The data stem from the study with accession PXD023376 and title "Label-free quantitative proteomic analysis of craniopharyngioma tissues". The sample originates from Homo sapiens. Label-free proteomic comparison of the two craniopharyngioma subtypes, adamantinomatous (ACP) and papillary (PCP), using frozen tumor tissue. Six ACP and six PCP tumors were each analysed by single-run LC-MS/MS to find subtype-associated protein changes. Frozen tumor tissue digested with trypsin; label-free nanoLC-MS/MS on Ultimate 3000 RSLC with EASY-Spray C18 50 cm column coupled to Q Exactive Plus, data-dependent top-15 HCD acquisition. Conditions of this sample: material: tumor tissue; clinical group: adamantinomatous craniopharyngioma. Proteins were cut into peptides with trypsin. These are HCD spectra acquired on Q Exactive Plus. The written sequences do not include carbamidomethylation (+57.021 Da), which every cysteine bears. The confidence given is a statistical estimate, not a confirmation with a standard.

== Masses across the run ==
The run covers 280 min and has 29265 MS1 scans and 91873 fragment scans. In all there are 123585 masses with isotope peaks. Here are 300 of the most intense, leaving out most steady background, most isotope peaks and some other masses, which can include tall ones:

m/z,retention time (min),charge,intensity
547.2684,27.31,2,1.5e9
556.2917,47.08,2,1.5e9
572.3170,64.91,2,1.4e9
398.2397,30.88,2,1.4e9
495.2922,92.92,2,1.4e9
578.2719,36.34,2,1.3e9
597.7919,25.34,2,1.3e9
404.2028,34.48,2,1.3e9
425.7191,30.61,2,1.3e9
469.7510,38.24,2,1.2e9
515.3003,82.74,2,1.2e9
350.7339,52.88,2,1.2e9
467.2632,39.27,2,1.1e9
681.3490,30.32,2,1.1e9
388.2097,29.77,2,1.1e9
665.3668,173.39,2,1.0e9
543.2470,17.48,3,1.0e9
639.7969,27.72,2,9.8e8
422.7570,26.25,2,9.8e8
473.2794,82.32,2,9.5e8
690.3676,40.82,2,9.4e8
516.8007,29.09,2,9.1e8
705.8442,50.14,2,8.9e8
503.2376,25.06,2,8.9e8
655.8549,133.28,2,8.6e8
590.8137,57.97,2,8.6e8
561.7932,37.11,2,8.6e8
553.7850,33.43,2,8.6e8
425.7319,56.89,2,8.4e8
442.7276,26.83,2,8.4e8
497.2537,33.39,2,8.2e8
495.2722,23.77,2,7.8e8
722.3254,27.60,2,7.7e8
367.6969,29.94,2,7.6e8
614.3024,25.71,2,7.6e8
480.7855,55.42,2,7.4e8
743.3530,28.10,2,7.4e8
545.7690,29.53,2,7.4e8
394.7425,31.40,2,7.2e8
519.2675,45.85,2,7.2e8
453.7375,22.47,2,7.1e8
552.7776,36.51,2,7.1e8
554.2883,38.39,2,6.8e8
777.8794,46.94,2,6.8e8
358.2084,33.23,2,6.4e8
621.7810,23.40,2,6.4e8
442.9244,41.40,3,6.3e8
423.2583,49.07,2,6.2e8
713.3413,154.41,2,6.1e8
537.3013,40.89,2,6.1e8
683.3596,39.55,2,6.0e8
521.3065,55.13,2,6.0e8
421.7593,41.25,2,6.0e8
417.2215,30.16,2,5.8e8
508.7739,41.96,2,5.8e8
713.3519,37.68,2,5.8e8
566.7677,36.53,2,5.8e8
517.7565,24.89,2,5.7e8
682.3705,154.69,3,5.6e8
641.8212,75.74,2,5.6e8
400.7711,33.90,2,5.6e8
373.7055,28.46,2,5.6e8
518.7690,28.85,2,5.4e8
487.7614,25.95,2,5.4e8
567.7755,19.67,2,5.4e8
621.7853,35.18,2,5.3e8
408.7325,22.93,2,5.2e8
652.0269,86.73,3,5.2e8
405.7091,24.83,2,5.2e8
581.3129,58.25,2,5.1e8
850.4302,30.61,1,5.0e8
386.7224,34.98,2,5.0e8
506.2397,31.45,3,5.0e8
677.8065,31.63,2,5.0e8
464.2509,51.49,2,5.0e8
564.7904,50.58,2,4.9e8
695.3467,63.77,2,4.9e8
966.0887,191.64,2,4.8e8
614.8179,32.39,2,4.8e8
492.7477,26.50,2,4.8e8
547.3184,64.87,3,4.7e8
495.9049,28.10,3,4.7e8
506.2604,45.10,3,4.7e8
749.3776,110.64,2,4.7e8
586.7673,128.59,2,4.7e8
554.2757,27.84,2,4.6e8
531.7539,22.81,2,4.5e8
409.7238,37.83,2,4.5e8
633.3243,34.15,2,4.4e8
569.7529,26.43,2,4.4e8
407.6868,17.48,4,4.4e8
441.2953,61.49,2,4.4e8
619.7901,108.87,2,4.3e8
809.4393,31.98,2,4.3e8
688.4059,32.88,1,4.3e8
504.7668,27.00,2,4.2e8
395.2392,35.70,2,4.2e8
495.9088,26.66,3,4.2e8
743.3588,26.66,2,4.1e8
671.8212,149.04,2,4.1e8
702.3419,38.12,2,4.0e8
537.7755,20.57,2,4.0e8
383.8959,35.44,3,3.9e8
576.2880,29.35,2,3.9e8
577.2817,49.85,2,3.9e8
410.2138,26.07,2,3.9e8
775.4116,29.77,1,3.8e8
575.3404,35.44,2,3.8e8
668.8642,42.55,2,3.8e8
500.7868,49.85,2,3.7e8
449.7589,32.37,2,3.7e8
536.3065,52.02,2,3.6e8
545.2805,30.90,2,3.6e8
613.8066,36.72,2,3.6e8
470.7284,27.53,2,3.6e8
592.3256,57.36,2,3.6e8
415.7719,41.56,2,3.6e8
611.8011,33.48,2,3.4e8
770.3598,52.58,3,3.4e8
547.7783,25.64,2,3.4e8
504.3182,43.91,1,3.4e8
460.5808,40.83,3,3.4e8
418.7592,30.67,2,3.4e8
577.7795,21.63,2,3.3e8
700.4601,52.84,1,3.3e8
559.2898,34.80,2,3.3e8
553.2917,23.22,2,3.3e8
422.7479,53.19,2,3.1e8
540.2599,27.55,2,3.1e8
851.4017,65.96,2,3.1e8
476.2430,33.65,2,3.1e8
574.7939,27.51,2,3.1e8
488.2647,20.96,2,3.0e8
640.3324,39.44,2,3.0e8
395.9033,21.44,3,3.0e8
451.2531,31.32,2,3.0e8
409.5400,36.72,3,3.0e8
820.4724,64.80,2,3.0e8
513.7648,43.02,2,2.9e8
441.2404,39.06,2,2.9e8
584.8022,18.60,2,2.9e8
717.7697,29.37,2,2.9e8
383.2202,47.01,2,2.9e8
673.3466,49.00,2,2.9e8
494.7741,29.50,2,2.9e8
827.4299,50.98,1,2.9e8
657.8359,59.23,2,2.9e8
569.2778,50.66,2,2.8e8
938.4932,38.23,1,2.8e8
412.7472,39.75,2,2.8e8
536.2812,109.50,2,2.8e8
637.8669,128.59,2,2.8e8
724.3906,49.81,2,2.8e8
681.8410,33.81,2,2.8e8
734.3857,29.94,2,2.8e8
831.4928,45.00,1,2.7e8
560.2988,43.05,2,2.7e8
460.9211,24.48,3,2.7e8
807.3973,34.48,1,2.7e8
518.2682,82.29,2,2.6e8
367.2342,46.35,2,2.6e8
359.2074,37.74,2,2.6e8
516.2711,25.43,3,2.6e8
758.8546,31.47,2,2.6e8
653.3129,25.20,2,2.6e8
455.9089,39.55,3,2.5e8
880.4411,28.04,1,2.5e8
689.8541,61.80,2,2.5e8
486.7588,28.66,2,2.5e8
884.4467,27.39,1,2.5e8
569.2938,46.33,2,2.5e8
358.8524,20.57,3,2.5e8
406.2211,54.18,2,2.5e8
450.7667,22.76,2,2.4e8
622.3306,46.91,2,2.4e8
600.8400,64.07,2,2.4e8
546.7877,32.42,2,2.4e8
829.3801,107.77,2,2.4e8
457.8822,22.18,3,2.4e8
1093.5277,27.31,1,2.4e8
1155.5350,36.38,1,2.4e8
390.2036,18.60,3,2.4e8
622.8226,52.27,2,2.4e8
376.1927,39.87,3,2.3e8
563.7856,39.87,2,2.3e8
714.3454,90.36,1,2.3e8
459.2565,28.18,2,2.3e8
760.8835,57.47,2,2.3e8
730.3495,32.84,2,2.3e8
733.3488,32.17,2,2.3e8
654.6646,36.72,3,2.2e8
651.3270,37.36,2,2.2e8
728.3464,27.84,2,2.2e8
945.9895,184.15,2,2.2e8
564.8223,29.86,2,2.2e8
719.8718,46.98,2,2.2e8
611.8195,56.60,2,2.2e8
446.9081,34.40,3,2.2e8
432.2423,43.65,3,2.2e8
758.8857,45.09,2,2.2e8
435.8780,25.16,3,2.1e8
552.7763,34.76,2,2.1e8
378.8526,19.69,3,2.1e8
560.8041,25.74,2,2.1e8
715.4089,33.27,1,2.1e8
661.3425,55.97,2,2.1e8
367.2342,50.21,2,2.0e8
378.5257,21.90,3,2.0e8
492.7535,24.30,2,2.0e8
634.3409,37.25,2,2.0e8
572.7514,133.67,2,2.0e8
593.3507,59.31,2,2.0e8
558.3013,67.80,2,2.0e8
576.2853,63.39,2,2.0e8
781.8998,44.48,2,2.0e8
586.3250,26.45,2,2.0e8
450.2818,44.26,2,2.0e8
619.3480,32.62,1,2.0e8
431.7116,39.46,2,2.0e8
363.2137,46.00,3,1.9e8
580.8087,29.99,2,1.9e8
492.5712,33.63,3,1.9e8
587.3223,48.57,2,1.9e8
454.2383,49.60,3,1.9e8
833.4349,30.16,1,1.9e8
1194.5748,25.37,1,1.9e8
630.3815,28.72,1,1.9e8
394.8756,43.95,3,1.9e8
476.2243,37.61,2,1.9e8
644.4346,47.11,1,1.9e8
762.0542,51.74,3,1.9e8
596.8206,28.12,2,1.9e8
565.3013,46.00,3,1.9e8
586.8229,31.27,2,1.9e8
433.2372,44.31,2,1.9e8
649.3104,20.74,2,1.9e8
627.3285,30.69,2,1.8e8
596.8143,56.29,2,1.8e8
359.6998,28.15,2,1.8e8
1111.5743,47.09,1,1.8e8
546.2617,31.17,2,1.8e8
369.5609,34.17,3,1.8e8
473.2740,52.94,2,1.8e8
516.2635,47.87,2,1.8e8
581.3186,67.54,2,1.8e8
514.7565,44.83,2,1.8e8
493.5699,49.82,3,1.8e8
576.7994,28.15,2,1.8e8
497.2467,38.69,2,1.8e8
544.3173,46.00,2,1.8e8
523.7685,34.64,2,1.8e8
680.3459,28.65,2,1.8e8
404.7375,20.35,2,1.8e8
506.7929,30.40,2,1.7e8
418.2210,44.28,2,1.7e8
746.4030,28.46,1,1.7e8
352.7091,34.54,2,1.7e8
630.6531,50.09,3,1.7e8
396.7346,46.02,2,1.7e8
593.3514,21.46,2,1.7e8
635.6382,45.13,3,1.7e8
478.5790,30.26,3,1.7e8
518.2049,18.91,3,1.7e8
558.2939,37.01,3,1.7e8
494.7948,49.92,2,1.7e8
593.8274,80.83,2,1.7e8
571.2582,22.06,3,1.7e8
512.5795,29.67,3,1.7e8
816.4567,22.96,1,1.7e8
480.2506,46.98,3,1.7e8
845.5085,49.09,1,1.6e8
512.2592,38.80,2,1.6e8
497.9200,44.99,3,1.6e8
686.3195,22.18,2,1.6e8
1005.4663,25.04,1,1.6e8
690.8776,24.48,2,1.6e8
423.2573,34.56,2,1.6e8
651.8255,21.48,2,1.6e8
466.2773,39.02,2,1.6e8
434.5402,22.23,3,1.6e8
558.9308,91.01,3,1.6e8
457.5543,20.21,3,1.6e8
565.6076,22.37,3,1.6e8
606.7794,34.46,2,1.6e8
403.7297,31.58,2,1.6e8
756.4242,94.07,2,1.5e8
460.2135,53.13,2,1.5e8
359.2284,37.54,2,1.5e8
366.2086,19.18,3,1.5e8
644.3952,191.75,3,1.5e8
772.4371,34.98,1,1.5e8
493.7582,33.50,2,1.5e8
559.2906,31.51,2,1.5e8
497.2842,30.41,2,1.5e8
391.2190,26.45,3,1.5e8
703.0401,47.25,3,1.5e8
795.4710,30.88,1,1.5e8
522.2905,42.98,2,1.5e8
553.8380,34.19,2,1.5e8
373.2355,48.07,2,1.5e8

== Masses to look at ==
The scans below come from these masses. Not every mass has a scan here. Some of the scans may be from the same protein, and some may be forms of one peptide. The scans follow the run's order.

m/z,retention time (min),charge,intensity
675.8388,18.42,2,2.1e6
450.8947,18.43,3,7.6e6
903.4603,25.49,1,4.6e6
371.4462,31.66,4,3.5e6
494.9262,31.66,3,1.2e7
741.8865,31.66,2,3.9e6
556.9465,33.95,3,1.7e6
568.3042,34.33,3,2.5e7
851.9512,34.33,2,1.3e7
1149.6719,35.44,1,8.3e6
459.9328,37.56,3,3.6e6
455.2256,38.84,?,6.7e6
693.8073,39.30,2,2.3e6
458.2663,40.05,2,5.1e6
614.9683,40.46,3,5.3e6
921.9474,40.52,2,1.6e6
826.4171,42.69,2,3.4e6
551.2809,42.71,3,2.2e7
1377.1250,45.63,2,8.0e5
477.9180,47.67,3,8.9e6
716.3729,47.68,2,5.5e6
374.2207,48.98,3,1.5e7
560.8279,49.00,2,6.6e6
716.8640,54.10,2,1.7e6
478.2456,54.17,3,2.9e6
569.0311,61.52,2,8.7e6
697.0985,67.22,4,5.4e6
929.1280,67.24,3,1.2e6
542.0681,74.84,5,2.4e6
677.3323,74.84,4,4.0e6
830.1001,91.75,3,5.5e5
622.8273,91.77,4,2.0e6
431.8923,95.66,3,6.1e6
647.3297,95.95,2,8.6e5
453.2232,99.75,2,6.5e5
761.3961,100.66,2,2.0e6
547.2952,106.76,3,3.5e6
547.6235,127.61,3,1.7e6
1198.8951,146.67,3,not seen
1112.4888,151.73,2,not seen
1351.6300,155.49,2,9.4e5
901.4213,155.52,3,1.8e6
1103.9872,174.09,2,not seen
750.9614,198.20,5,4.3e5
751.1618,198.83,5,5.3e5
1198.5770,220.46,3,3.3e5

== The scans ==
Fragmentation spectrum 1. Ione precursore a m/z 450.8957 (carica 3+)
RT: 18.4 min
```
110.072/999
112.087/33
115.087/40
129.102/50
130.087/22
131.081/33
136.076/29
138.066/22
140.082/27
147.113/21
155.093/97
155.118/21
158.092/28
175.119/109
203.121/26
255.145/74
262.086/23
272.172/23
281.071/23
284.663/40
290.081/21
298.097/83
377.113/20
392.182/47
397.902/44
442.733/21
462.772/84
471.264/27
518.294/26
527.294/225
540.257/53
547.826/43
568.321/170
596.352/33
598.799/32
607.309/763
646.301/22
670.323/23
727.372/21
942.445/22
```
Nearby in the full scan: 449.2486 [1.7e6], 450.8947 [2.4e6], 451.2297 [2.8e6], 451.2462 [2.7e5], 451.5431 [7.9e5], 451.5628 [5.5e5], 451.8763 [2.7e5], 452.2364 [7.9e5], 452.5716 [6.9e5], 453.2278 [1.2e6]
Plausible peptides:
#1 HCESLRPGAAPR [0.99]
Source protein: Cytochrome P450 1B1 (CYP1B1, Q16678)
Labelled peaks: 110.072 is imm. H, 112.087 is imm. R-NH3, 158.092 is y1-NH3+, 175.119 is y1+, 255.145 is y2-NH3+, 262.086 is int(CE-CO), 272.172 is y2+, 284.663 is y6++, 290.081 is int(CE), 298.097 is b2+, 377.113 is int(CES), 392.182 is b6++, 462.772 is y9++, 471.264 is y5+, 527.294 is y10++, 540.257 is b10++, 568.321 is y6+, 598.799 is y11-NH3++, 607.309 is y11++

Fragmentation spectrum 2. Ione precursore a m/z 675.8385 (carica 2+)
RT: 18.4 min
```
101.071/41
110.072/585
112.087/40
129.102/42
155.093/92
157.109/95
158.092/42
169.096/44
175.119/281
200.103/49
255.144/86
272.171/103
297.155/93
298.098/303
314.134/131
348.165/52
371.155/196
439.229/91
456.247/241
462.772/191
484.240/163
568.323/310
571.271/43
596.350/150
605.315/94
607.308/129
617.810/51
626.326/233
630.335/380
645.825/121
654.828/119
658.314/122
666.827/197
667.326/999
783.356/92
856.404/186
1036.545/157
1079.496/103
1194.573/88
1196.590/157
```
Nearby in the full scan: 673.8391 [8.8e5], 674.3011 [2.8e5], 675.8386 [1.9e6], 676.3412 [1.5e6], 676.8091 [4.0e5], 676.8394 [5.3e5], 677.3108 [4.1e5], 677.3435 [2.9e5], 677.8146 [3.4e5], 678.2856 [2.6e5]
Same neutral mass as scan 1, in a different charge state and at about the same time. The peaks in common include that scan's b2+, y1+, y2+, y6+, y9++ and y11++.
Plausible peptides:
#1 HCESLRPGAAPR [0.99]
Source protein: Cytochrome P450 1B1 (CYP1B1, Q16678)
Labelled peaks: 110.072 is imm. H, 112.087 is imm. R-NH3, 157.109 is y1-H2O+, 158.092 is y1-NH3+, 169.096 is int(AP), 175.119 is y1+, 200.103 is int(GAA), 255.144 is y2-NH3+, 272.171 is y2+, 297.155 is int(PGAA), 298.098 is b2+, 462.772 is y9++, 568.323 is y6+, 607.308 is y11++, 666.827 is parent-H2O++, 667.326 is parent-NH3++, 783.356 is b6+, 1036.545 is y10-NH3+, 1079.496 is b10+, 1196.590 is y11-NH3+

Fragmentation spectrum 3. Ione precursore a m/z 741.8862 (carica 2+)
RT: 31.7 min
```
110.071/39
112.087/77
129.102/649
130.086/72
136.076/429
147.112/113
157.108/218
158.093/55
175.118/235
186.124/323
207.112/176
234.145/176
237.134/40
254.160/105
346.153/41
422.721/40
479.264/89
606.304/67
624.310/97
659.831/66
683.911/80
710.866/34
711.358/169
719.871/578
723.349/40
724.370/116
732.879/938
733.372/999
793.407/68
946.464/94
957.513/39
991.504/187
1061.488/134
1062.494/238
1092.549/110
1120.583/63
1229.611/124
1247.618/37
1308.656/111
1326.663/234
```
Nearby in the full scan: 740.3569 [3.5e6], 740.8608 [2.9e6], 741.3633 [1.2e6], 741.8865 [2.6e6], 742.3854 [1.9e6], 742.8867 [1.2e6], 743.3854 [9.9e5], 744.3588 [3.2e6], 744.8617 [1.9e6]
Plausible peptides:
#1 RPHTPTPGIYMGR [0.99]
Source protein: Transformer-2 protein homolog beta (TRA2B, P62995)
Labelled peaks: 110.071 is imm. H, 112.087 is imm. R-NH3, 136.076 is imm. Y, 157.108 is y1-H2O+, 158.093 is y1-NH3+, 175.118 is y1+, 237.134 is b2-NH3+, 254.160 is b2+, 346.153 is y3-NH3+, 422.721 is b8++, 479.264 is b9++, 606.304 is y11-H2O++, 732.879 is parent-H2O++, 733.372 is parent-NH3++, 793.407 is y7+, 957.513 is b9+, 991.504 is y9+, 1092.549 is y10+, 1120.583 is b10+, 1229.611 is y11+, 1308.656 is b12+, 1326.663 is y12+

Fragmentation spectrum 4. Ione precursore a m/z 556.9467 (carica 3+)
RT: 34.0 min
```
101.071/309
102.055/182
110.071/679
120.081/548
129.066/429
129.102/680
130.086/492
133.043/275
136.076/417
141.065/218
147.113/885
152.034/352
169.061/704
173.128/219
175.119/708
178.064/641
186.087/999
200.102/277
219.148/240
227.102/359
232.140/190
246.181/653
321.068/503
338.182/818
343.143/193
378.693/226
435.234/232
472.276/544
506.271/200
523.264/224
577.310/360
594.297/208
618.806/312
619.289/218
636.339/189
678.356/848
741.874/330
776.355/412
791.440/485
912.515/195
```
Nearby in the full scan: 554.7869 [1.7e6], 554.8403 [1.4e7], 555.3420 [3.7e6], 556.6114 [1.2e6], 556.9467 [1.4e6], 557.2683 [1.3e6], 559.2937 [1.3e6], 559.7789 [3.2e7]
Plausible peptides:
#1 GQFVM(ox)EHHTLPEVK selected as M+1 [0.85]
Source protein: Extracellular matrix organizing protein FRAS1 (FRAS1, Q86XX4)
Labelled peaks: 101.071 is imm. Q, 102.055 is imm. E, 110.071 is imm. H, 120.081 is imm. F, 129.102 is y1-H2O+, 130.086 is y1-NH3+, 147.113 is y1+, 169.061 is b2-NH3+, 186.087 is b2+, 246.181 is y2+, 472.276 is y4+, 618.806 is y10++, 741.874 is y12++

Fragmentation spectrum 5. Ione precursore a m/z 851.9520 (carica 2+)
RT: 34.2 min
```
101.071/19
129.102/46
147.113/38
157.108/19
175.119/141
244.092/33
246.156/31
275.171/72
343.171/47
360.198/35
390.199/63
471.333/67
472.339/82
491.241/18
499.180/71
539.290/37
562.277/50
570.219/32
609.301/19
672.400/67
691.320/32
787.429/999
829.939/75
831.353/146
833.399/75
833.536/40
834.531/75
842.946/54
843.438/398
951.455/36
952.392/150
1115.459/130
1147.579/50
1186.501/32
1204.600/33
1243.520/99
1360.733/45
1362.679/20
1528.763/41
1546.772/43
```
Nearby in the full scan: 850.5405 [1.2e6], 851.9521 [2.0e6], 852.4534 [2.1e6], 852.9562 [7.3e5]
Plausible peptides:
#1 RGETGPAGPAGPVGPVGAR [0.90]
Source protein: Collagen alpha-1(I) chain (COL1A1, P02452)
Labelled peaks: 157.108 is y1-H2O+, 175.119 is y1+, 246.156 is y2+, 343.171 is b3+, 539.290 is y6-NH3+, 842.946 is parent-H2O++, 843.438 is parent-NH3++, 951.455 is b11+, 1147.579 is b13+, 1204.600 is b14+, 1360.733 is y16+, 1528.763 is b18+, 1546.772 is y18+

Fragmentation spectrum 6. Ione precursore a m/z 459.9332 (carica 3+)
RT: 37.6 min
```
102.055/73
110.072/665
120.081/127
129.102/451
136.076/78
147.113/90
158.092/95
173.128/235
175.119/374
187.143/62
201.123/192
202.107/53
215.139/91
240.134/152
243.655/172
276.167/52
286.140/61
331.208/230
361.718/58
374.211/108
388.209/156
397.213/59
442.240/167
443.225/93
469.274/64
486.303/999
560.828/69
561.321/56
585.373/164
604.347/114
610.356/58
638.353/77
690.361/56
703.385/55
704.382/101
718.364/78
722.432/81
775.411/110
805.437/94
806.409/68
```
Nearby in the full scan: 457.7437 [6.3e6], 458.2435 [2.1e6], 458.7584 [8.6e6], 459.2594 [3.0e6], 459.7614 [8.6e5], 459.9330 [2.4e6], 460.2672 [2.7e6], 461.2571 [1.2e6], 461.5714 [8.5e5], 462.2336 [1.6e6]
Plausible peptides:
#1 EKEGVLHVPITR [0.99]
Source protein: Extracellular matrix organizing protein FRAS1 (FRAS1, Q86XX4)
Labelled peaks: 102.055 is a1+, 110.072 is imm. H, 158.092 is y1-NH3+, 175.119 is y1+, 187.143 is int(IT-CO), 215.139 is int(IT), 240.134 is b2-H2O+, 243.655 is y4++, 276.167 is y2+, 286.140 is int(EGV), 331.208 is y9+++, 361.718 is y6++, 388.209 is b7-H2O++, 397.213 is b7++, 469.274 is y4-NH3+, 486.303 is y4+, 560.828 is y10++, 585.373 is y5+, 638.353 is b6-H2O+, 722.432 is y6+, 775.411 is b7-H2O+

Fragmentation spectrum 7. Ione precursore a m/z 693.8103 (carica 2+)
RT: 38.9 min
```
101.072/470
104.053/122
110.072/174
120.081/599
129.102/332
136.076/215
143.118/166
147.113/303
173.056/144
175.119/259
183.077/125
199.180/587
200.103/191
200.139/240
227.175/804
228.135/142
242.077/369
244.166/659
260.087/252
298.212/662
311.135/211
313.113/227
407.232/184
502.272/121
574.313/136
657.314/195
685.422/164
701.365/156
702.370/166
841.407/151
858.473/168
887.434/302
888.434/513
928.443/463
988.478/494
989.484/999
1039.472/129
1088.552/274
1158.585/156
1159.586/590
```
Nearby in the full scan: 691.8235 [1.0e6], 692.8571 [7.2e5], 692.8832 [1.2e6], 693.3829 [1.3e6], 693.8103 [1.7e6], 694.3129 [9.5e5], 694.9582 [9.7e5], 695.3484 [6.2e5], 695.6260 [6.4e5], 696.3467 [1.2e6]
Plausible peptides:
#1 DGSAQSGVDYYPK [0.99]
Source protein: Extracellular matrix organizing protein FRAS1 (FRAS1, Q86XX4)
Labelled peaks: 101.072 is imm. Q, 129.102 is y1-H2O+, 136.076 is imm. Y, 147.113 is y1+, 173.056 is b2+, 242.077 is b3-H2O+, 244.166 is y2+, 260.087 is b3+, 313.113 is b4-H2O+, 407.232 is y3+, 841.407 is y7+, 928.443 is y8+, 1039.472 is y9-NH3+

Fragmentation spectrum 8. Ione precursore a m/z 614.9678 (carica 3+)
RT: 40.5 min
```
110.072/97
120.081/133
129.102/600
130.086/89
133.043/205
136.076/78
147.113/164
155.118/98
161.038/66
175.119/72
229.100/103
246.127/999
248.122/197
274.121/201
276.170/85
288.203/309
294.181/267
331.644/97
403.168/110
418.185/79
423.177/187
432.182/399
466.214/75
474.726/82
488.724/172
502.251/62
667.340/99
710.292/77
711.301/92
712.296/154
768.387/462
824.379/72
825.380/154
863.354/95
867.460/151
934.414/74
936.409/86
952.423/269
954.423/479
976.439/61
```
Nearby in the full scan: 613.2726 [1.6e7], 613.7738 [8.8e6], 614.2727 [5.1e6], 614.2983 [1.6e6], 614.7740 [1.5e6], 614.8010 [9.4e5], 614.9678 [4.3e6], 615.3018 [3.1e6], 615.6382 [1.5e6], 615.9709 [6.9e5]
Plausible peptides:
#1 HQHVCSNLVTTYDLR [0.99]
Source protein: Extracellular matrix organizing protein FRAS1 (FRAS1, Q86XX4)
Labelled peaks: 110.072 is imm. H, 133.043 is imm. C(cam), 136.076 is imm. Y, 175.119 is y1+, 288.203 is y2+, 331.644 is b5++, 423.177 is b7-H2O++, 432.182 is b7++, 488.724 is b8++, 502.251 is b4+, 667.340 is y5+, 768.387 is y6+, 863.354 is b7+, 867.460 is y7+, 976.439 is b8+

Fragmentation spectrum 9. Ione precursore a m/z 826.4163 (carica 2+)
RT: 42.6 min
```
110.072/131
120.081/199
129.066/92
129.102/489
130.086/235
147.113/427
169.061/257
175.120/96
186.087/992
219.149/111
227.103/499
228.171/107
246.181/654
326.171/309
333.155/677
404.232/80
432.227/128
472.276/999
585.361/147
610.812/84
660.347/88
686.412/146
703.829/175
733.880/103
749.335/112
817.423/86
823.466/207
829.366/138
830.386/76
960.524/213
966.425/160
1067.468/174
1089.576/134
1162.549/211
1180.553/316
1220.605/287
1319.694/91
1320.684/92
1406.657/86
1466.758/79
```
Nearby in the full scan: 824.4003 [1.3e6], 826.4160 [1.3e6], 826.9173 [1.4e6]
Plausible peptides:
#1 GQFVMEHHTLPEVK [0.99]
Source protein: Extracellular matrix organizing protein FRAS1 (FRAS1, Q86XX4)
Labelled peaks: 110.072 is imm. H, 120.081 is imm. F, 129.102 is y1-H2O+, 130.086 is y1-NH3+, 147.113 is y1+, 169.061 is b2-NH3+, 186.087 is b2+, 227.103 is int(PE), 228.171 is y2-H2O+, 246.181 is y2+, 326.171 is int(PEV), 333.155 is b3+, 404.232 is a4+, 432.227 is b4+, 472.276 is y4+, 585.361 is y5+, 610.812 is y10++, 660.347 is y11++, 686.412 is y6+, 703.829 is b12++, 733.880 is y12++, 817.423 is parent-H2O++, 823.466 is y7+, 829.366 is b7+, 960.524 is y8+, 966.425 is b8+, 1067.468 is b9+, 1089.576 is y9+, 1162.549 is b10-H2O+, 1180.553 is b10+, 1220.605 is y10+, 1319.694 is y11+, 1406.657 is b12+, 1466.758 is y12+

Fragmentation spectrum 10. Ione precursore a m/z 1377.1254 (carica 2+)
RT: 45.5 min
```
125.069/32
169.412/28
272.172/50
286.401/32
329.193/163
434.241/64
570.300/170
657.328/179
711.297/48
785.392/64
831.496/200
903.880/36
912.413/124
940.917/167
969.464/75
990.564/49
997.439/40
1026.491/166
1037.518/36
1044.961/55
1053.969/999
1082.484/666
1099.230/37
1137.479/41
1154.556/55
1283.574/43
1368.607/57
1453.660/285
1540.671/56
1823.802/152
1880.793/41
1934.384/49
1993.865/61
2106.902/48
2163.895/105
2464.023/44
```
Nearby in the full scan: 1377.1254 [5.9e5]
Plausible peptides:
#1 GFSGLQGP(ox)P(ox)GP(ox)P(ox)GSP(ox)GEQGPSGASGP(ox)AGPR [0.75]
Source protein: Collagen alpha-1(I) chain (COL1A1, P02452), if the peptide is right
Labelled peaks: 272.172 is y2+, 329.193 is y3+, 570.300 is y6+, 657.328 is y7+, 785.392 is y9+, 903.880 is y20-NH3++, 912.413 is y20++, 940.917 is y21++, 969.464 is y11+, 997.439 is y22++, 1026.491 is y12+, 1044.961 is y23-H2O++, 1053.969 is y23++, 1082.484 is y24++, 1137.479 is y25-H2O++, 1154.556 is y13+, 1283.574 is y14+, 1368.607 is parent-NH3++, 1453.660 is y16+, 1540.671 is y17+, 1823.802 is y20+, 1880.793 is y21+, 1993.865 is y22+, 2106.902 is y23+, 2464.023 is b28-H2O+

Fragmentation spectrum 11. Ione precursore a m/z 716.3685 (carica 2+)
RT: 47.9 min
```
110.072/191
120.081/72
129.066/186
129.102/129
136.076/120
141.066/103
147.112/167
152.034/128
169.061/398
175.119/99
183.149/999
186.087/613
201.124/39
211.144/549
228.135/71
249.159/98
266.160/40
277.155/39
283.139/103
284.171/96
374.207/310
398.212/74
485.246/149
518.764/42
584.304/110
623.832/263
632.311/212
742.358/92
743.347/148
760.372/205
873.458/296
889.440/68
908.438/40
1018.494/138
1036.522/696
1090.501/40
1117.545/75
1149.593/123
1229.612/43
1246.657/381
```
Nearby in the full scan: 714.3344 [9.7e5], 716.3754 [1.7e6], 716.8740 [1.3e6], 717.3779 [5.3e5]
Plausible peptides:
#1 GQPIYIQFSNHK [0.90]
Source protein: Polypyrimidine tract-binding protein 1 (PTBP1, P26599)
Labelled peaks: 110.072 is imm. H, 120.081 is imm. F, 129.102 is y1-H2O+, 136.076 is imm. Y, 147.112 is y1+, 169.061 is b2-NH3+, 183.149 is int(PI-CO), 186.087 is b2+, 211.144 is int(PI), 249.159 is int(IY-CO), 266.160 is y2-H2O+, 277.155 is int(IY), 283.139 is b3+, 284.171 is y2+, 374.207 is int(PIY), 398.212 is y3+, 485.246 is y4+, 518.764 is y8++, 623.832 is y10++, 632.311 is y5+, 742.358 is y6-H2O+, 743.347 is y6-NH3+, 760.372 is y6+, 873.458 is y7+, 1036.522 is y8+, 1149.593 is y9+, 1246.657 is y10+

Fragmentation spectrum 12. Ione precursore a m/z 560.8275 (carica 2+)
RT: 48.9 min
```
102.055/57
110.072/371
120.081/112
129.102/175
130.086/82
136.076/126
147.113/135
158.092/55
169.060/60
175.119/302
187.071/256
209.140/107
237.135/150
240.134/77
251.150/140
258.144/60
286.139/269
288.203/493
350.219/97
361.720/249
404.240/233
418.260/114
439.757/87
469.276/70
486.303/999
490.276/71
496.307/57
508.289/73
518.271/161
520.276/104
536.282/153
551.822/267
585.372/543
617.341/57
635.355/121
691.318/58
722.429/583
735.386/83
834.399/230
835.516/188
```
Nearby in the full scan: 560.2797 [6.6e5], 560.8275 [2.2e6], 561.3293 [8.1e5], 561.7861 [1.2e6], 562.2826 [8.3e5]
Against scan 6, this peptide measures about 257.14 Da lighter. Shared peaks include scan 6's y1+, y4+, y5+, y6+ and y6++.
Plausible peptides:
#1 EGVLHVPITR [0.99]
Source protein: Extracellular matrix organizing protein FRAS1 (FRAS1, Q86XX4)
Labelled peaks: 102.055 is a1+, 110.072 is imm. H, 158.092 is y1-NH3+, 169.060 is b2-H2O+, 175.119 is y1+, 187.071 is b2+, 209.140 is int(HV-CO), 237.135 is int(HV), 251.150 is int(LH), 258.144 is a3+, 286.139 is b3+, 350.219 is int(VLH), 361.720 is y6++, 418.260 is y7++, 469.276 is y4-NH3+, 486.303 is y4+, 496.307 is y9++, 508.289 is a5+, 518.271 is b5-H2O+, 536.282 is b5+, 551.822 is parent-H2O++, 585.372 is y5+, 617.341 is b6-H2O+, 635.355 is b6+, 722.429 is y6+, 835.516 is y7+

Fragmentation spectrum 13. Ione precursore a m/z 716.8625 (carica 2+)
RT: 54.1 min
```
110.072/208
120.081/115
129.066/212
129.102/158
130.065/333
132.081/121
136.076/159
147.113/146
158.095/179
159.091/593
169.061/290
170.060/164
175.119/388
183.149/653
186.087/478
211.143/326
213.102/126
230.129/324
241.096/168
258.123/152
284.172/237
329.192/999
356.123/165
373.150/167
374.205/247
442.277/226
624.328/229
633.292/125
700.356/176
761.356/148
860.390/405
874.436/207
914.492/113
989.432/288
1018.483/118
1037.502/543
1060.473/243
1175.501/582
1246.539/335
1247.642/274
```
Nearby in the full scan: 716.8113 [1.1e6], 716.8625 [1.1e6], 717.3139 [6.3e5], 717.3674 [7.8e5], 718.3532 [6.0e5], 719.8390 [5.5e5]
Relative to scan 11, the neutral mass is about 0.99 Da heavier. Shared peaks include scan 11's b2+, y1+ and y2+. Shifted by that mass: that scan's y5+ to 633.292, y6+ to 761.356, y7+ to 874.436, y8+ to 1037.502, y10+ to 1247.642.
Plausible peptides:
#1 GQPIYIQFSN(deam)HK [0.85]
Source protein: Polypyrimidine tract-binding protein 1 (PTBP1, P26599)
Labelled peaks: 110.072 is imm. H, 120.081 is imm. F, 129.102 is y1-H2O+, 136.076 is imm. Y, 147.113 is y1+, 169.061 is b2-NH3+, 186.087 is b2+, 284.172 is y2+, 374.205 is int(PIY), 624.328 is y10++, 633.292 is y5+, 761.356 is y6+, 874.436 is y7+, 1037.502 is y8+, 1247.642 is y10+

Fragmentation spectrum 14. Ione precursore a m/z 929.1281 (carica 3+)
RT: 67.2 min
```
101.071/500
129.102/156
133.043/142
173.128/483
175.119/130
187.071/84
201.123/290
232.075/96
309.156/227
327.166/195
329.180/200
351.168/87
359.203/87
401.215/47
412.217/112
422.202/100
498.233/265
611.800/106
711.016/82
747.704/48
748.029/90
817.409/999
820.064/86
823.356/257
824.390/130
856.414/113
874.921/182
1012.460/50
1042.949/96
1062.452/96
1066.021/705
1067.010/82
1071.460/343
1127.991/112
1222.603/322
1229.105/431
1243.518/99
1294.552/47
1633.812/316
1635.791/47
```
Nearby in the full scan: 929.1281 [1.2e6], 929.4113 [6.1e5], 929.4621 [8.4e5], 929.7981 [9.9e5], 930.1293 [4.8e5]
Plausible peptides:
#1 TVQPTQPWVDPGEKPLACTAHAPER [0.90]
Source protein: Extracellular matrix organizing protein FRAS1 (FRAS1, Q86XX4)
Labelled peaks: 101.071 is imm. Q, 133.043 is imm. C(cam), 173.128 is a2+, 175.119 is y1+, 187.071 is int(GE), 201.123 is b2+, 232.075 is int(AC), 309.156 is int(QPT-H2O), 327.166 is int(QPT), 329.180 is b3+, 401.215 is y3+, 412.217 is int(PGEK), 498.233 is int(PWVD), 611.800 is y11++, 817.409 is y15++, 874.921 is y16++, 1012.460 is y9+, 1066.021 is y19++, 1222.603 is y11+, 1229.105 is y22++, 1633.812 is y15+

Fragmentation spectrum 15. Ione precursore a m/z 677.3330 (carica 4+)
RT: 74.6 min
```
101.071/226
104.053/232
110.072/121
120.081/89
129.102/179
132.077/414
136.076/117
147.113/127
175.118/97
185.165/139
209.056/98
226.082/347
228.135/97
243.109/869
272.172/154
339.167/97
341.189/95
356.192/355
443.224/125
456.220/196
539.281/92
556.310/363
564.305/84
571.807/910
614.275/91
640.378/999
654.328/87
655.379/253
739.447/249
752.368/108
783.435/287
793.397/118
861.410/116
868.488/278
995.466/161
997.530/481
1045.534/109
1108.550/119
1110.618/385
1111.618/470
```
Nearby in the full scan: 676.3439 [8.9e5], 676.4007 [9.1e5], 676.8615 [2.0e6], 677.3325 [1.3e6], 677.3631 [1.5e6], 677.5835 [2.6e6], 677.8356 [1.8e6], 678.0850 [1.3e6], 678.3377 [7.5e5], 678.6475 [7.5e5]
Plausible peptides:
#1 KENALVQMADGNQAQLAMSHLN(deam)GHK [0.95]
Source protein: Polypyrimidine tract-binding protein 1 (PTBP1, P26599)
Labelled peaks: 101.071 is imm. Q, 104.053 is imm. M, 110.072 is imm. H, 129.102 is y1-H2O+, 147.113 is y1+, 341.189 is y3+, 443.224 is b4+, 456.220 is y4+, 539.281 is b5-NH3+, 556.310 is b5+, 654.328 is y12++, 655.379 is b6+, 783.435 is b7+, 793.397 is y7+, 861.410 is y16++, 995.466 is y9+, 1108.550 is y10+

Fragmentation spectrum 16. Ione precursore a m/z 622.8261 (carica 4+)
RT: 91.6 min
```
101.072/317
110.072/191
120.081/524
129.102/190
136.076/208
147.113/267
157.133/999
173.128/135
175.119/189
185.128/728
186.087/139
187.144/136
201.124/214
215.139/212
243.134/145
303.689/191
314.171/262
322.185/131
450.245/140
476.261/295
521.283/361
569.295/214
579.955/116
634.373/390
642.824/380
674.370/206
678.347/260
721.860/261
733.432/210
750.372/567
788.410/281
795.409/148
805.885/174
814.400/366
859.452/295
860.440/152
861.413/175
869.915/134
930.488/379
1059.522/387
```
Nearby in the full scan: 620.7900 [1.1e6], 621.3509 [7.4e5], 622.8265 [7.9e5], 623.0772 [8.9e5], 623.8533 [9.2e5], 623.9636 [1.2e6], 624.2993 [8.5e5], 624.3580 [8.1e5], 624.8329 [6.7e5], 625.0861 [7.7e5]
Plausible peptides:
#1 AIHQALVQQGSAFADRPAFASFR [0.99]
Source protein: Cytochrome P450 1B1 (CYP1B1, Q16678)
Labelled peaks: 101.072 is imm. Q, 110.072 is imm. H, 120.081 is imm. F, 157.133 is a2+, 175.119 is y1+, 185.128 is b2+, 186.087 is int(QG), 314.171 is y5++, 322.185 is b3+, 450.245 is b4+, 476.261 is y8++, 521.283 is b5+, 569.295 is y10++, 634.373 is b6+, 642.824 is y11++, 678.347 is y12++, 721.860 is y13++, 733.432 is b7+, 750.372 is y14++, 795.409 is y7+, 805.885 is y15-NH3++, 814.400 is y15++, 869.915 is y16-NH3++

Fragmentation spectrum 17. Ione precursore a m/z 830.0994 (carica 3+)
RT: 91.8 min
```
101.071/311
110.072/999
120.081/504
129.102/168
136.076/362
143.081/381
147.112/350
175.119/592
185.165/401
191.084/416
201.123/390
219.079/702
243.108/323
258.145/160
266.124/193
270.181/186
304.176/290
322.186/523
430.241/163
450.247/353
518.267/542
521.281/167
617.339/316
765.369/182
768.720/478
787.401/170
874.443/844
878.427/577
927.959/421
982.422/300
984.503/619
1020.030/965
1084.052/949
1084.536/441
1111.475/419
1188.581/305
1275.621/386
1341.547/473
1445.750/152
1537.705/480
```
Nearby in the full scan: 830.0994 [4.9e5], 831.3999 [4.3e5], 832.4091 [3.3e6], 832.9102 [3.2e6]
The same neutral mass as scan 16, in a different charge state and at about the same time. Shared peaks include that scan's b3+, b4+, b5+ and y1+.
Plausible peptides:
#1 AIHQALVQQGSAFADRPAFASFR [0.90]
Source protein: Cytochrome P450 1B1 (CYP1B1, Q16678)
Labelled peaks: 101.071 is imm. Q, 110.072 is imm. H, 120.081 is imm. F, 175.119 is y1+, 266.124 is int(HQ), 304.176 is b3-H2O+, 322.186 is b3+, 450.247 is b4+, 521.281 is b5+, 617.339 is b6-NH3+, 768.720 is y21+++, 878.427 is y16++, 927.959 is y17++, 984.503 is y18++, 1020.030 is y19++, 1084.052 is b21++

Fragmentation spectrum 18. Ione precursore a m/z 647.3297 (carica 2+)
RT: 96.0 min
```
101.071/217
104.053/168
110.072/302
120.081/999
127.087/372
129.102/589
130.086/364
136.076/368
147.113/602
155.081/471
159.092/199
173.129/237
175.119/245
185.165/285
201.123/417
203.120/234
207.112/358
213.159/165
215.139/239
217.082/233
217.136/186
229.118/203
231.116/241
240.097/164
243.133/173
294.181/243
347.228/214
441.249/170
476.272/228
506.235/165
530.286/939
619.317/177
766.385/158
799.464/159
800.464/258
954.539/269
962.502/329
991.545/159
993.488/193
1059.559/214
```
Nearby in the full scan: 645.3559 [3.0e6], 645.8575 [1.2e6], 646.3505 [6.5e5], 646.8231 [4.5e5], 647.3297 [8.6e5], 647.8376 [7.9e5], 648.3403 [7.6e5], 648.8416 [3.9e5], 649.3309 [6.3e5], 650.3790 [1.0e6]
Plausible peptides:
#1 FSPGVDHIFFK [0.90]
Source protein: Extracellular matrix organizing protein FRAS1 (FRAS1, Q86XX4)
Labelled peaks: 110.072 is imm. H, 120.081 is imm. F, 129.102 is y1-H2O+, 130.086 is y1-NH3+, 147.113 is y1+, 207.112 is a2+, 294.181 is y2+, 441.249 is y3+, 506.235 is int(PGVDH), 530.286 is y9++, 619.317 is int(PGVDHI), 962.502 is y8+, 1059.559 is y9+

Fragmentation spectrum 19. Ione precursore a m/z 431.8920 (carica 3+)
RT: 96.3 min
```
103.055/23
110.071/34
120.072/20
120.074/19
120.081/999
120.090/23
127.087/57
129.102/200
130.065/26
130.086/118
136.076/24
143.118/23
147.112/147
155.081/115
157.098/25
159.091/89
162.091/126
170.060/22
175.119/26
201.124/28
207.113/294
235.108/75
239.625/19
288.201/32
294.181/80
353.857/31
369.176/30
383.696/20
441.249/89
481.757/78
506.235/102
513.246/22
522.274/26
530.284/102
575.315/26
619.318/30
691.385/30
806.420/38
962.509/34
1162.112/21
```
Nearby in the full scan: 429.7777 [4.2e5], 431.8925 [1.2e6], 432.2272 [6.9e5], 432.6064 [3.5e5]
The same neutral mass as scan 18, at another charge and at about the same time. Shared peaks include that scan's y1+, y2+, y3+, y8+ and y9++.
Plausible peptides:
#1 FSPGVDHIFFK [0.99]
Source protein: Extracellular matrix organizing protein FRAS1 (FRAS1, Q86XX4)
Labelled peaks: 110.071 is imm. H, 120.081 is imm. F, 127.087 is int(PG-CO), 129.102 is y1-H2O+, 130.086 is y1-NH3+, 147.112 is y1+, 155.081 is int(PG), 157.098 is int(GV), 207.113 is a2+, 235.108 is b2+, 294.181 is y2+, 353.857 is y9+++, 369.176 is int(PGVD), 441.249 is y3+, 481.757 is y8++, 506.235 is int(PGVDH), 513.246 is int(DHIF), 530.284 is y9++, 619.318 is int(PGVDHI), 691.385 is y5+, 806.420 is y6+, 962.509 is y8+

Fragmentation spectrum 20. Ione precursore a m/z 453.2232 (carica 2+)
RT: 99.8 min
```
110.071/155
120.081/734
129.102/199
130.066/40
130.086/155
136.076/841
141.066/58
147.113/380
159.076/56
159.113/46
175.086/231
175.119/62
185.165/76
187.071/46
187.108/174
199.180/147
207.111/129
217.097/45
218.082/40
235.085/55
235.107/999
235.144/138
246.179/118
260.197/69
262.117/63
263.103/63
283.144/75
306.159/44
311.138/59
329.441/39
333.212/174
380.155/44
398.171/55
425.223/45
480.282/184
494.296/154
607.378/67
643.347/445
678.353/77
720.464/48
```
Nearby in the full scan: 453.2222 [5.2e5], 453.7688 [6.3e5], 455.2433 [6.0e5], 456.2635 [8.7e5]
Plausible peptides:
#1 DFYFSVK [0.99]
Source protein: H/ACA ribonucleoprotein complex subunit 1 (GAR1, Q9NY12)
Labelled peaks: 120.081 is imm. F, 129.102 is y1-H2O+, 130.086 is y1-NH3+, 136.076 is imm. Y, 147.113 is y1+, 159.113 is int(SV-CO), 187.108 is int(SV), 235.107 is a2+, 246.179 is y2+, 263.103 is b2+, 283.144 is int(FY-CO), 311.138 is int(FY), 333.212 is y3+, 398.171 is a3+, 480.282 is y4+, 643.347 is y5+

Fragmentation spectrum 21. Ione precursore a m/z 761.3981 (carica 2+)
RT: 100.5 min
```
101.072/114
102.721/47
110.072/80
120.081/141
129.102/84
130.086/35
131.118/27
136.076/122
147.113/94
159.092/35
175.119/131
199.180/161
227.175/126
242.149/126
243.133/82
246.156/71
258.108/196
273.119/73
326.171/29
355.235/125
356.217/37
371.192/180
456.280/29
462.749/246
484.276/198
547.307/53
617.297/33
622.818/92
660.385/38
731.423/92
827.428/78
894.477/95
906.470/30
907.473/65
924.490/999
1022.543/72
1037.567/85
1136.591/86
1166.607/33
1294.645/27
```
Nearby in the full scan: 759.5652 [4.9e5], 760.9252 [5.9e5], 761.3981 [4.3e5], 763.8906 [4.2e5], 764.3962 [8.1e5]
Plausible peptides:
#1 TGNLNQYAIVLCR [0.99]
Source protein: Extracellular matrix organizing protein FRAS1 (FRAS1, Q86XX4)
Labelled peaks: 101.072 is imm. Q, 136.076 is imm. Y, 175.119 is y1+, 273.119 is b3+, 547.307 is y4+, 660.385 is y5+, 731.423 is y6+, 894.477 is y7+, 1022.543 is y8+, 1136.591 is y9+
Looks chimeric with: ILQELPPLGGGAEAR, charge 2, m/z 760.93; its peaks: 227.175 is b2+, 246.156 is y2+, 355.235 is b3+, 484.276 is b4+, 617.297 is y7+, 924.490 is y10+, 1037.567 is y11+

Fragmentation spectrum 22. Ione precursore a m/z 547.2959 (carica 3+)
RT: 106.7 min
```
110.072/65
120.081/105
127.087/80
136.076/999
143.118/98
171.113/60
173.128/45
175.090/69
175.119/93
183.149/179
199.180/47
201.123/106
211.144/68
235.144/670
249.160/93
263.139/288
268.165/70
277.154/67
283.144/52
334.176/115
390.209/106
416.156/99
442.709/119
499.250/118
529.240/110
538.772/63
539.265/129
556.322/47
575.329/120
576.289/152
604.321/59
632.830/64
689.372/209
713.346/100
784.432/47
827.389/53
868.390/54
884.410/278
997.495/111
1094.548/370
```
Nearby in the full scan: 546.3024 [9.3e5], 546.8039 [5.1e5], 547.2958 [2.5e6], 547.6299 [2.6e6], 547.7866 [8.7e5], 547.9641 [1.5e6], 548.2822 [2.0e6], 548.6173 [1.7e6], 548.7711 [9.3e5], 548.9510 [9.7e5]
Plausible peptides:
#1 VYLGLPLGNHWSGAR [0.99]
Source protein: Extracellular matrix organizing protein FRAS1 (FRAS1, Q86XX4)
Labelled peaks: 110.072 is imm. H, 136.076 is imm. Y, 143.118 is int(LG-CO), 171.113 is int(LG), 175.119 is y1+, 183.149 is int(LP-CO), 211.144 is int(LP), 235.144 is a2+, 249.160 is int(YL-CO), 263.139 is b2+, 268.165 is int(GLP), 277.154 is int(YL), 334.176 is int(YLG), 390.209 is y4+, 442.709 is y8++, 499.250 is y9++, 538.772 is y10-H2O++, 539.265 is y10-NH3++, 576.289 is y5+, 604.321 is y11++, 632.830 is y12++, 689.372 is y13++, 713.346 is y6+, 827.389 is y7+, 884.410 is y8+, 997.495 is y9+, 1094.548 is y10+

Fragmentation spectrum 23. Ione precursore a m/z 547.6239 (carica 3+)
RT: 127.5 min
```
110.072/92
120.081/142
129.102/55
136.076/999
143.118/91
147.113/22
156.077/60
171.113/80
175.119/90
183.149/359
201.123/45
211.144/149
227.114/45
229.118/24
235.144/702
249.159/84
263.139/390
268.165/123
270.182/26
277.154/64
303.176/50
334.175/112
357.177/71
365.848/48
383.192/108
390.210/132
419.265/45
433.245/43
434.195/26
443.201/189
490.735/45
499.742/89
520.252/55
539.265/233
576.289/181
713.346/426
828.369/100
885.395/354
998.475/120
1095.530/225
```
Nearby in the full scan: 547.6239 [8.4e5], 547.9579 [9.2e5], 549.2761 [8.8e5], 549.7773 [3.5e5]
Against scan 22, the neutral mass is about 0.98 Da heavier. The peaks in common include that scan's b2+, y1+, y4+, y5+ and y6+. Shifted by that mass, divided by the ion's charge: scan 22's y7+ to 828.369, y8+ to 885.395, y8++ to 443.201, y9+ to 998.475, y9++ to 499.742.
Plausible peptides:
#1 VYLGLPLGN(deam)HWSGAR [0.99]
Source protein: Extracellular matrix organizing protein FRAS1 (FRAS1, Q86XX4)
Labelled peaks: 110.072 is imm. H, 136.076 is imm. Y, 143.118 is int(LG-CO), 171.113 is int(LG), 175.119 is y1+, 183.149 is int(LP-CO), 211.144 is int(LP), 235.144 is a2+, 249.159 is int(YL-CO), 263.139 is b2+, 268.165 is int(GLP), 277.154 is int(YL), 303.176 is y3+, 334.175 is int(YLG), 357.177 is y6++, 383.192 is int(PLGN(deam)), 390.210 is y4+, 433.245 is b4+, 434.195 is y8-H2O++, 443.201 is y8++, 490.735 is y9-H2O++, 499.742 is y9++, 520.252 is int(PLGN(deam)H), 539.265 is y10-H2O++, 576.289 is y5+, 713.346 is y6+, 828.369 is y7+, 885.395 is y8+, 998.475 is y9+, 1095.530 is y10+

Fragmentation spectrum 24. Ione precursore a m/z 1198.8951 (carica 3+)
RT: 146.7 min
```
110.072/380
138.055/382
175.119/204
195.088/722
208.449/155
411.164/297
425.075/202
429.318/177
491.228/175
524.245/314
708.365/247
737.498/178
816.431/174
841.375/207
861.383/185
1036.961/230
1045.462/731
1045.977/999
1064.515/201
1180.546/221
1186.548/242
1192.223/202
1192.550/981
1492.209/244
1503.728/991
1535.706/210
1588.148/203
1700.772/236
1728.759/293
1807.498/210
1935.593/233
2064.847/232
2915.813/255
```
Plausible peptides:
#1 HGTDLSTFASVWCATRPSDPASATPGVDYVPSSR selected as M+2 [0.60]
Source protein: Extracellular matrix organizing protein FRAS1 (FRAS1, Q86XX4), if the peptide is right
Labelled peaks: 110.072 is imm. H, 175.119 is y1+, 195.088 is b2+, 411.164 is b4+, 524.245 is b5+, 708.365 is y6+, 841.375 is b8-H2O+, 1036.961 is b19-NH3++, 1045.462 is b19++, 1192.223 is parent-H2O+++, 1192.550 is parent-NH3+++, 1503.728 is y15+, 1700.772 is b33-H2O++

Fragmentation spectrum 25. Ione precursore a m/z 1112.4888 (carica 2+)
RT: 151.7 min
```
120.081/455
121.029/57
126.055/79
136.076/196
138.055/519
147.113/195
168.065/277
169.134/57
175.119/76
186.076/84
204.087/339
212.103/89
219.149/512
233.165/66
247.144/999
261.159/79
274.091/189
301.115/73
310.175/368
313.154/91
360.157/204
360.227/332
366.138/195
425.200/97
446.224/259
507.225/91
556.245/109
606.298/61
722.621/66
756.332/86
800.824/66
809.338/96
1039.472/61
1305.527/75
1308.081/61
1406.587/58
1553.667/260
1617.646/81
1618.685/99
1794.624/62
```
Plausible peptides:
#1 VFLMDPNTSDM(ox)SLAEMDYK selected as M+1 [0.98]
Source protein: Extracellular matrix organizing protein FRAS1 (FRAS1, Q86XX4)
Labelled peaks: 120.081 is imm. F, 136.076 is imm. Y, 147.113 is y1+, 212.103 is int(PN), 219.149 is a2+, 233.165 is int(FL-CO), 247.144 is b2+, 261.159 is int(FL), 310.175 is y2+, 360.157 is int(LMD), 360.227 is b3+, 425.200 is y3+, 507.225 is int(FLMD), 556.245 is y4+, 606.298 is b5+, 756.332 is y6+, 800.824 is y14-NH3++, 809.338 is y14++, 1039.472 is y9-CH4SO+, 1305.527 is y11+, 1406.587 is y12+, 1553.667 is y14-CH4SO+, 1617.646 is y14+

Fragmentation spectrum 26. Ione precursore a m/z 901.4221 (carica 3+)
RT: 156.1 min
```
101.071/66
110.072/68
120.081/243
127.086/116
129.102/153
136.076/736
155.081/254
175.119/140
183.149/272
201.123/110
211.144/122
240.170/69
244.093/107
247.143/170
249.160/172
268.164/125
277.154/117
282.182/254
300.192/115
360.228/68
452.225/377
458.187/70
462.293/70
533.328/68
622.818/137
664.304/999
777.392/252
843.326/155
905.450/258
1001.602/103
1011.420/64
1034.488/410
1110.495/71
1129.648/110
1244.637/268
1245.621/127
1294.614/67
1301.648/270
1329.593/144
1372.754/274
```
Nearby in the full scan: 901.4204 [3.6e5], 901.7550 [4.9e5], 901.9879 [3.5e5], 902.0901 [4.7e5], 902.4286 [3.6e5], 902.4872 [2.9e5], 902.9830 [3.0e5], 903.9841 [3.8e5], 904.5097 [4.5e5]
Plausible peptides:
#1 YIYDQCPAVAGYGPIEQLPDYNR [0.99]
Source protein: Cytochrome b-c1 complex subunit 1, mitochondrial (UQCRC1, P31930)
Labelled peaks: 101.071 is imm. Q, 127.086 is int(GP-CO), 136.076 is imm. Y, 155.081 is int(GP), 175.119 is y1+, 183.149 is int(PI-CO), 211.144 is int(PI), 244.093 is int(DQ), 249.160 is a2+, 268.164 is int(PAV), 277.154 is b2+, 452.225 is y3+, 622.818 is y10++, 664.304 is y5+, 777.392 is y6+, 843.326 is b6+, 905.450 is y7+, 1011.420 is b8+, 1034.488 is y8+, 1110.495 is b9+, 1244.637 is y10+, 1301.648 is y11+
Looks chimeric with: ISVMGGEQAANVLATITK, charge 2, m/z 901.99; its peaks: 201.123 is b2+, 300.192 is b3+, 462.293 is y4+, 533.328 is y5+, 1001.602 is y10+

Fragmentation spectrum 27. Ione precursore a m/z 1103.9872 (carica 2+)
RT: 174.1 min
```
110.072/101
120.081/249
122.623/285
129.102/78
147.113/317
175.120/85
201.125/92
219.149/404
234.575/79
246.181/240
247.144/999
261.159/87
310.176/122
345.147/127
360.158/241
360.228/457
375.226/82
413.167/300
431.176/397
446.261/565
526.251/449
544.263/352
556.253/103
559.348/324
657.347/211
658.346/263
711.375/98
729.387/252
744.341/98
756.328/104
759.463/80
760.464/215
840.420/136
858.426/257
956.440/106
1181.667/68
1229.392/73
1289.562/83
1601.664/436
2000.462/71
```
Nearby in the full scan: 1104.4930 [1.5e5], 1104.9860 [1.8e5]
Plausible peptides:
#1 VFLMDPNTSDMSLAEMDYK [0.99]
Source protein: Extracellular matrix organizing protein FRAS1 (FRAS1, Q86XX4)
Labelled peaks: 120.081 is imm. F, 129.102 is y1-H2O+, 147.113 is y1+, 219.149 is a2+, 247.144 is b2+, 310.176 is y2+, 360.158 is int(LMD), 360.228 is b3+, 756.328 is y6+, 956.440 is y8+

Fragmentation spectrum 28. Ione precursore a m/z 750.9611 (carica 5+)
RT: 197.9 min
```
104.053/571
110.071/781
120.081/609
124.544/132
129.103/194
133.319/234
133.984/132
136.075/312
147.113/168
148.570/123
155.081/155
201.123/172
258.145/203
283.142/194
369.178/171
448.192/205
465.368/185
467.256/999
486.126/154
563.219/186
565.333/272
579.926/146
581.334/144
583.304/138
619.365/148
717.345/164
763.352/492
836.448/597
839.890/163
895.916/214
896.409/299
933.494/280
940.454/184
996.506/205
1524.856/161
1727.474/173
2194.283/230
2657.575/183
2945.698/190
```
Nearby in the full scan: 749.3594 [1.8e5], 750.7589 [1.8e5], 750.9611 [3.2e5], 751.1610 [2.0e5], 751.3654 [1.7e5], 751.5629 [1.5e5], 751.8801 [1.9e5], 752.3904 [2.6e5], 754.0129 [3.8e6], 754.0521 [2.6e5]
Plausible peptides:
#1 YFHDVPFEAHFASELPDFHVVSNMPGVDGFTLK selected as M+1 [0.85]
Source protein: Extracellular matrix organizing protein FRAS1 (FRAS1, Q86XX4)
Labelled peaks: 104.053 is imm. M, 110.071 is imm. H, 120.081 is imm. F, 129.103 is y1-H2O+, 136.075 is imm. Y, 147.113 is y1+, 155.081 is int(PG), 283.142 is a2+, 369.178 is int(PGVD), 448.192 is b3+, 467.256 is y9++, 563.219 is b4+, 565.333 is y5+, 583.304 is y16+++, 836.448 is y8+, 895.916 is b15++, 933.494 is y9+

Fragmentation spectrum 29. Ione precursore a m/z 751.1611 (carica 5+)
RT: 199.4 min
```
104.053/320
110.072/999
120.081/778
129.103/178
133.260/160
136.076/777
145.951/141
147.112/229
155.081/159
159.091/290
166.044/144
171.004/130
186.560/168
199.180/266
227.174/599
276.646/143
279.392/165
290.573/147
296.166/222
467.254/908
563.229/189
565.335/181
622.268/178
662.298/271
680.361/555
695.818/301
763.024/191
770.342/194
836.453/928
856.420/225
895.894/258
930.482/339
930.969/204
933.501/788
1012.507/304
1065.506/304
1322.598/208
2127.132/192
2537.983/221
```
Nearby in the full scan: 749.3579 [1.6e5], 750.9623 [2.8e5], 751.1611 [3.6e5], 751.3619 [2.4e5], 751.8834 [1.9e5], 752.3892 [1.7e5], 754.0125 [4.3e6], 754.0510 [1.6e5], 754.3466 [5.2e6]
Plausible peptides:
#1 YFHDVPFEAHFASELPDFHVVSNMPGVDGFTLK selected as M+2 [0.85]
#2 YFHDVPFEAHFASELPDFHVVSN(deam)MPGVDGFTLK selected as M+1 [0.05]
Source protein: Extracellular matrix organizing protein FRAS1 (FRAS1, Q86XX4)
Labelled peaks (first sequence): 104.053 is imm. M, 110.072 is imm. H, 120.081 is imm. F, 129.103 is y1-H2O+, 136.076 is imm. Y, 147.112 is y1+, 155.081 is int(PG), 467.254 is y9++, 563.229 is b4+, 565.335 is y5+, 622.268 is b10++, 662.298 is b5+, 680.361 is y6+, 695.818 is b11++, 763.024 is b19+++, 836.453 is y8+, 933.501 is y9+

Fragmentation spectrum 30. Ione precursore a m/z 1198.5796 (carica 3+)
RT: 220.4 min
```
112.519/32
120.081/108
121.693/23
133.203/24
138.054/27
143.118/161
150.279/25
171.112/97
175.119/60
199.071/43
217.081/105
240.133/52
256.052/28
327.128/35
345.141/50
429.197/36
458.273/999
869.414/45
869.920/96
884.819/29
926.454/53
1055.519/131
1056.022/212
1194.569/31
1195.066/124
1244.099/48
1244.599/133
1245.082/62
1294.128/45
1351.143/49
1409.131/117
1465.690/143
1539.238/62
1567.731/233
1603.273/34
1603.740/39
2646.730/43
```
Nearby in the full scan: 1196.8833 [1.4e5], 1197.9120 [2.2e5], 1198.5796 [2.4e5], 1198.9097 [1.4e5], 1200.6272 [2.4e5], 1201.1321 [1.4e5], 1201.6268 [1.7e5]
Plausible peptides:
#1 GISEAGFLDDVVYDSTALGPGYDRPFQ(deam)FDPSVR selected as M+2 [0.90]
Source protein: a variant or close relative of Extracellular matrix organizing protein FRAS1 (FRAS1, Q86XX4)
Labelled peaks: 120.081 is imm. F, 143.118 is a2+, 171.112 is b2+, 175.119 is y1+, 199.071 is int(SE-H2O), 217.081 is int(SE), 240.133 is b3-H2O+, 345.141 is int(SEAG), 429.197 is int(DDVV), 458.273 is y4+, 869.920 is y15++, 926.454 is y16++, 1056.022 is y19++, 1195.066 is y21++, 1244.599 is y22++, 1294.128 is y23++, 1409.131 is y25++, 1465.690 is y26++, 1539.238 is y27++, 1567.731 is b29++, 1603.273 is y29++

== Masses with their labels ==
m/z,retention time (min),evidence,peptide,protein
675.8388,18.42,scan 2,HCESLRPGAAPR,CYP1B1
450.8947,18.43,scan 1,HCESLRPGAAPR,CYP1B1
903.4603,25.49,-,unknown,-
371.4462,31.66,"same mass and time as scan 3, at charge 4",RPHTPTPGIYMGR,TRA2B
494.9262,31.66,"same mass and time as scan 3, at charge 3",RPHTPTPGIYMGR,TRA2B
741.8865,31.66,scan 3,RPHTPTPGIYMGR,TRA2B
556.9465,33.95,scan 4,GQFVM(ox)EHHTLPEVK selected as M+1,FRAS1
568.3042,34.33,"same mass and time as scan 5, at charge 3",RGETGPAGPAGPVGPVGAR,COL1A1
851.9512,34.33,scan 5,RGETGPAGPAGPVGPVGAR,COL1A1
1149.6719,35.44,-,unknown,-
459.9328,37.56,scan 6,EKEGVLHVPITR,FRAS1
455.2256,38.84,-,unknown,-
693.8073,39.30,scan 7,DGSAQSGVDYYPK,FRAS1
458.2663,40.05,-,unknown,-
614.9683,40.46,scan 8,HQHVCSNLVTTYDLR,FRAS1
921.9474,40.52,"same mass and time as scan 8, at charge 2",HQHVCSNLVTTYDLR,FRAS1
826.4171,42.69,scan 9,GQFVMEHHTLPEVK,FRAS1
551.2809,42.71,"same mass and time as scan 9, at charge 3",GQFVMEHHTLPEVK,FRAS1
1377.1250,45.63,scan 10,GFSGLQGP(ox)P(ox)GP(ox)P(ox)GSP(ox)GEQGPSGASGP(ox)AGPR (uncertain),"COL1A1, if the peptide is right"
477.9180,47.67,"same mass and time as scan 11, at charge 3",GQPIYIQFSNHK,PTBP1
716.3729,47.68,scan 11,GQPIYIQFSNHK,PTBP1
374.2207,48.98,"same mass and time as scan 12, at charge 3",EGVLHVPITR,FRAS1
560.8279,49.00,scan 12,EGVLHVPITR,FRAS1
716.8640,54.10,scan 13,GQPIYIQFSN(deam)HK,PTBP1
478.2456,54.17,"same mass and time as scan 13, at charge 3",GQPIYIQFSN(deam)HK,PTBP1
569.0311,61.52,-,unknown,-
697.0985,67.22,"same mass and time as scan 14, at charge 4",TVQPTQPWVDPGEKPLACTAHAPER,FRAS1
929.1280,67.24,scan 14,TVQPTQPWVDPGEKPLACTAHAPER,FRAS1
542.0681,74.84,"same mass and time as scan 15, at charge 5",KENALVQMADGNQAQLAMSHLN(deam)GHK,PTBP1
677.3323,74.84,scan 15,KENALVQMADGNQAQLAMSHLN(deam)GHK,PTBP1
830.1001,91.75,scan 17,AIHQALVQQGSAFADRPAFASFR,CYP1B1
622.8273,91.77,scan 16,AIHQALVQQGSAFADRPAFASFR,CYP1B1
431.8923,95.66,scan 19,FSPGVDHIFFK,FRAS1
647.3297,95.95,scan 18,FSPGVDHIFFK,FRAS1
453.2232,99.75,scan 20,DFYFSVK,GAR1
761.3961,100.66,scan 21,TGNLNQYAIVLCR,FRAS1
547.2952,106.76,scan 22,VYLGLPLGNHWSGAR,FRAS1
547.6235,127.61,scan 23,VYLGLPLGN(deam)HWSGAR,FRAS1
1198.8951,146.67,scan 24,HGTDLSTFASVWCATRPSDPASATPGVDYVPSSR selected as M+2 (uncertain),"FRAS1, if the peptide is right"
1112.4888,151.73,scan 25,VFLMDPNTSDM(ox)SLAEMDYK selected as M+1,FRAS1
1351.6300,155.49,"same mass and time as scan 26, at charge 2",YIYDQCPAVAGYGPIEQLPDYNR,UQCRC1
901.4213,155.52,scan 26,YIYDQCPAVAGYGPIEQLPDYNR,UQCRC1
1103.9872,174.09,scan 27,VFLMDPNTSDMSLAEMDYK,FRAS1
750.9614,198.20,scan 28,YFHDVPFEAHFASELPDFHVVSNMPGVDGFTLK selected as M+1,FRAS1
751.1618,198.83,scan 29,YFHDVPFEAHFASELPDFHVVSNMPGVDGFTLK selected as M+2,FRAS1
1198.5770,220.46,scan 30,GISEAGFLDDVVYDSTALGPGYDRPFQ(deam)FDPSVR selected as M+2,a variant or close relative of FRAS1

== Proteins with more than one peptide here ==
- Scans 1, 2, 16 and 17: 2 peptides of Cytochrome P450 1B1 (CYP1B1, Q16678). These scans cover residues 102-124 and 279-290 of its 543 residues.
- Scans 4, 6, 7, 8, 9, 12, 14, 18, 19, 21, 22, 23, 25, 27, 28, 29 and 30: 12 peptides of Extracellular matrix organizing protein FRAS1 (FRAS1, Q86XX4) or of its close relatives. Scan 24 may belong here too.
- Scans 11, 13 and 15: 2 peptides of Polypyrimidine tract-binding protein 1 (PTBP1, P26599). These scans cover residues 123-134 and 400-424 of its 557 residues.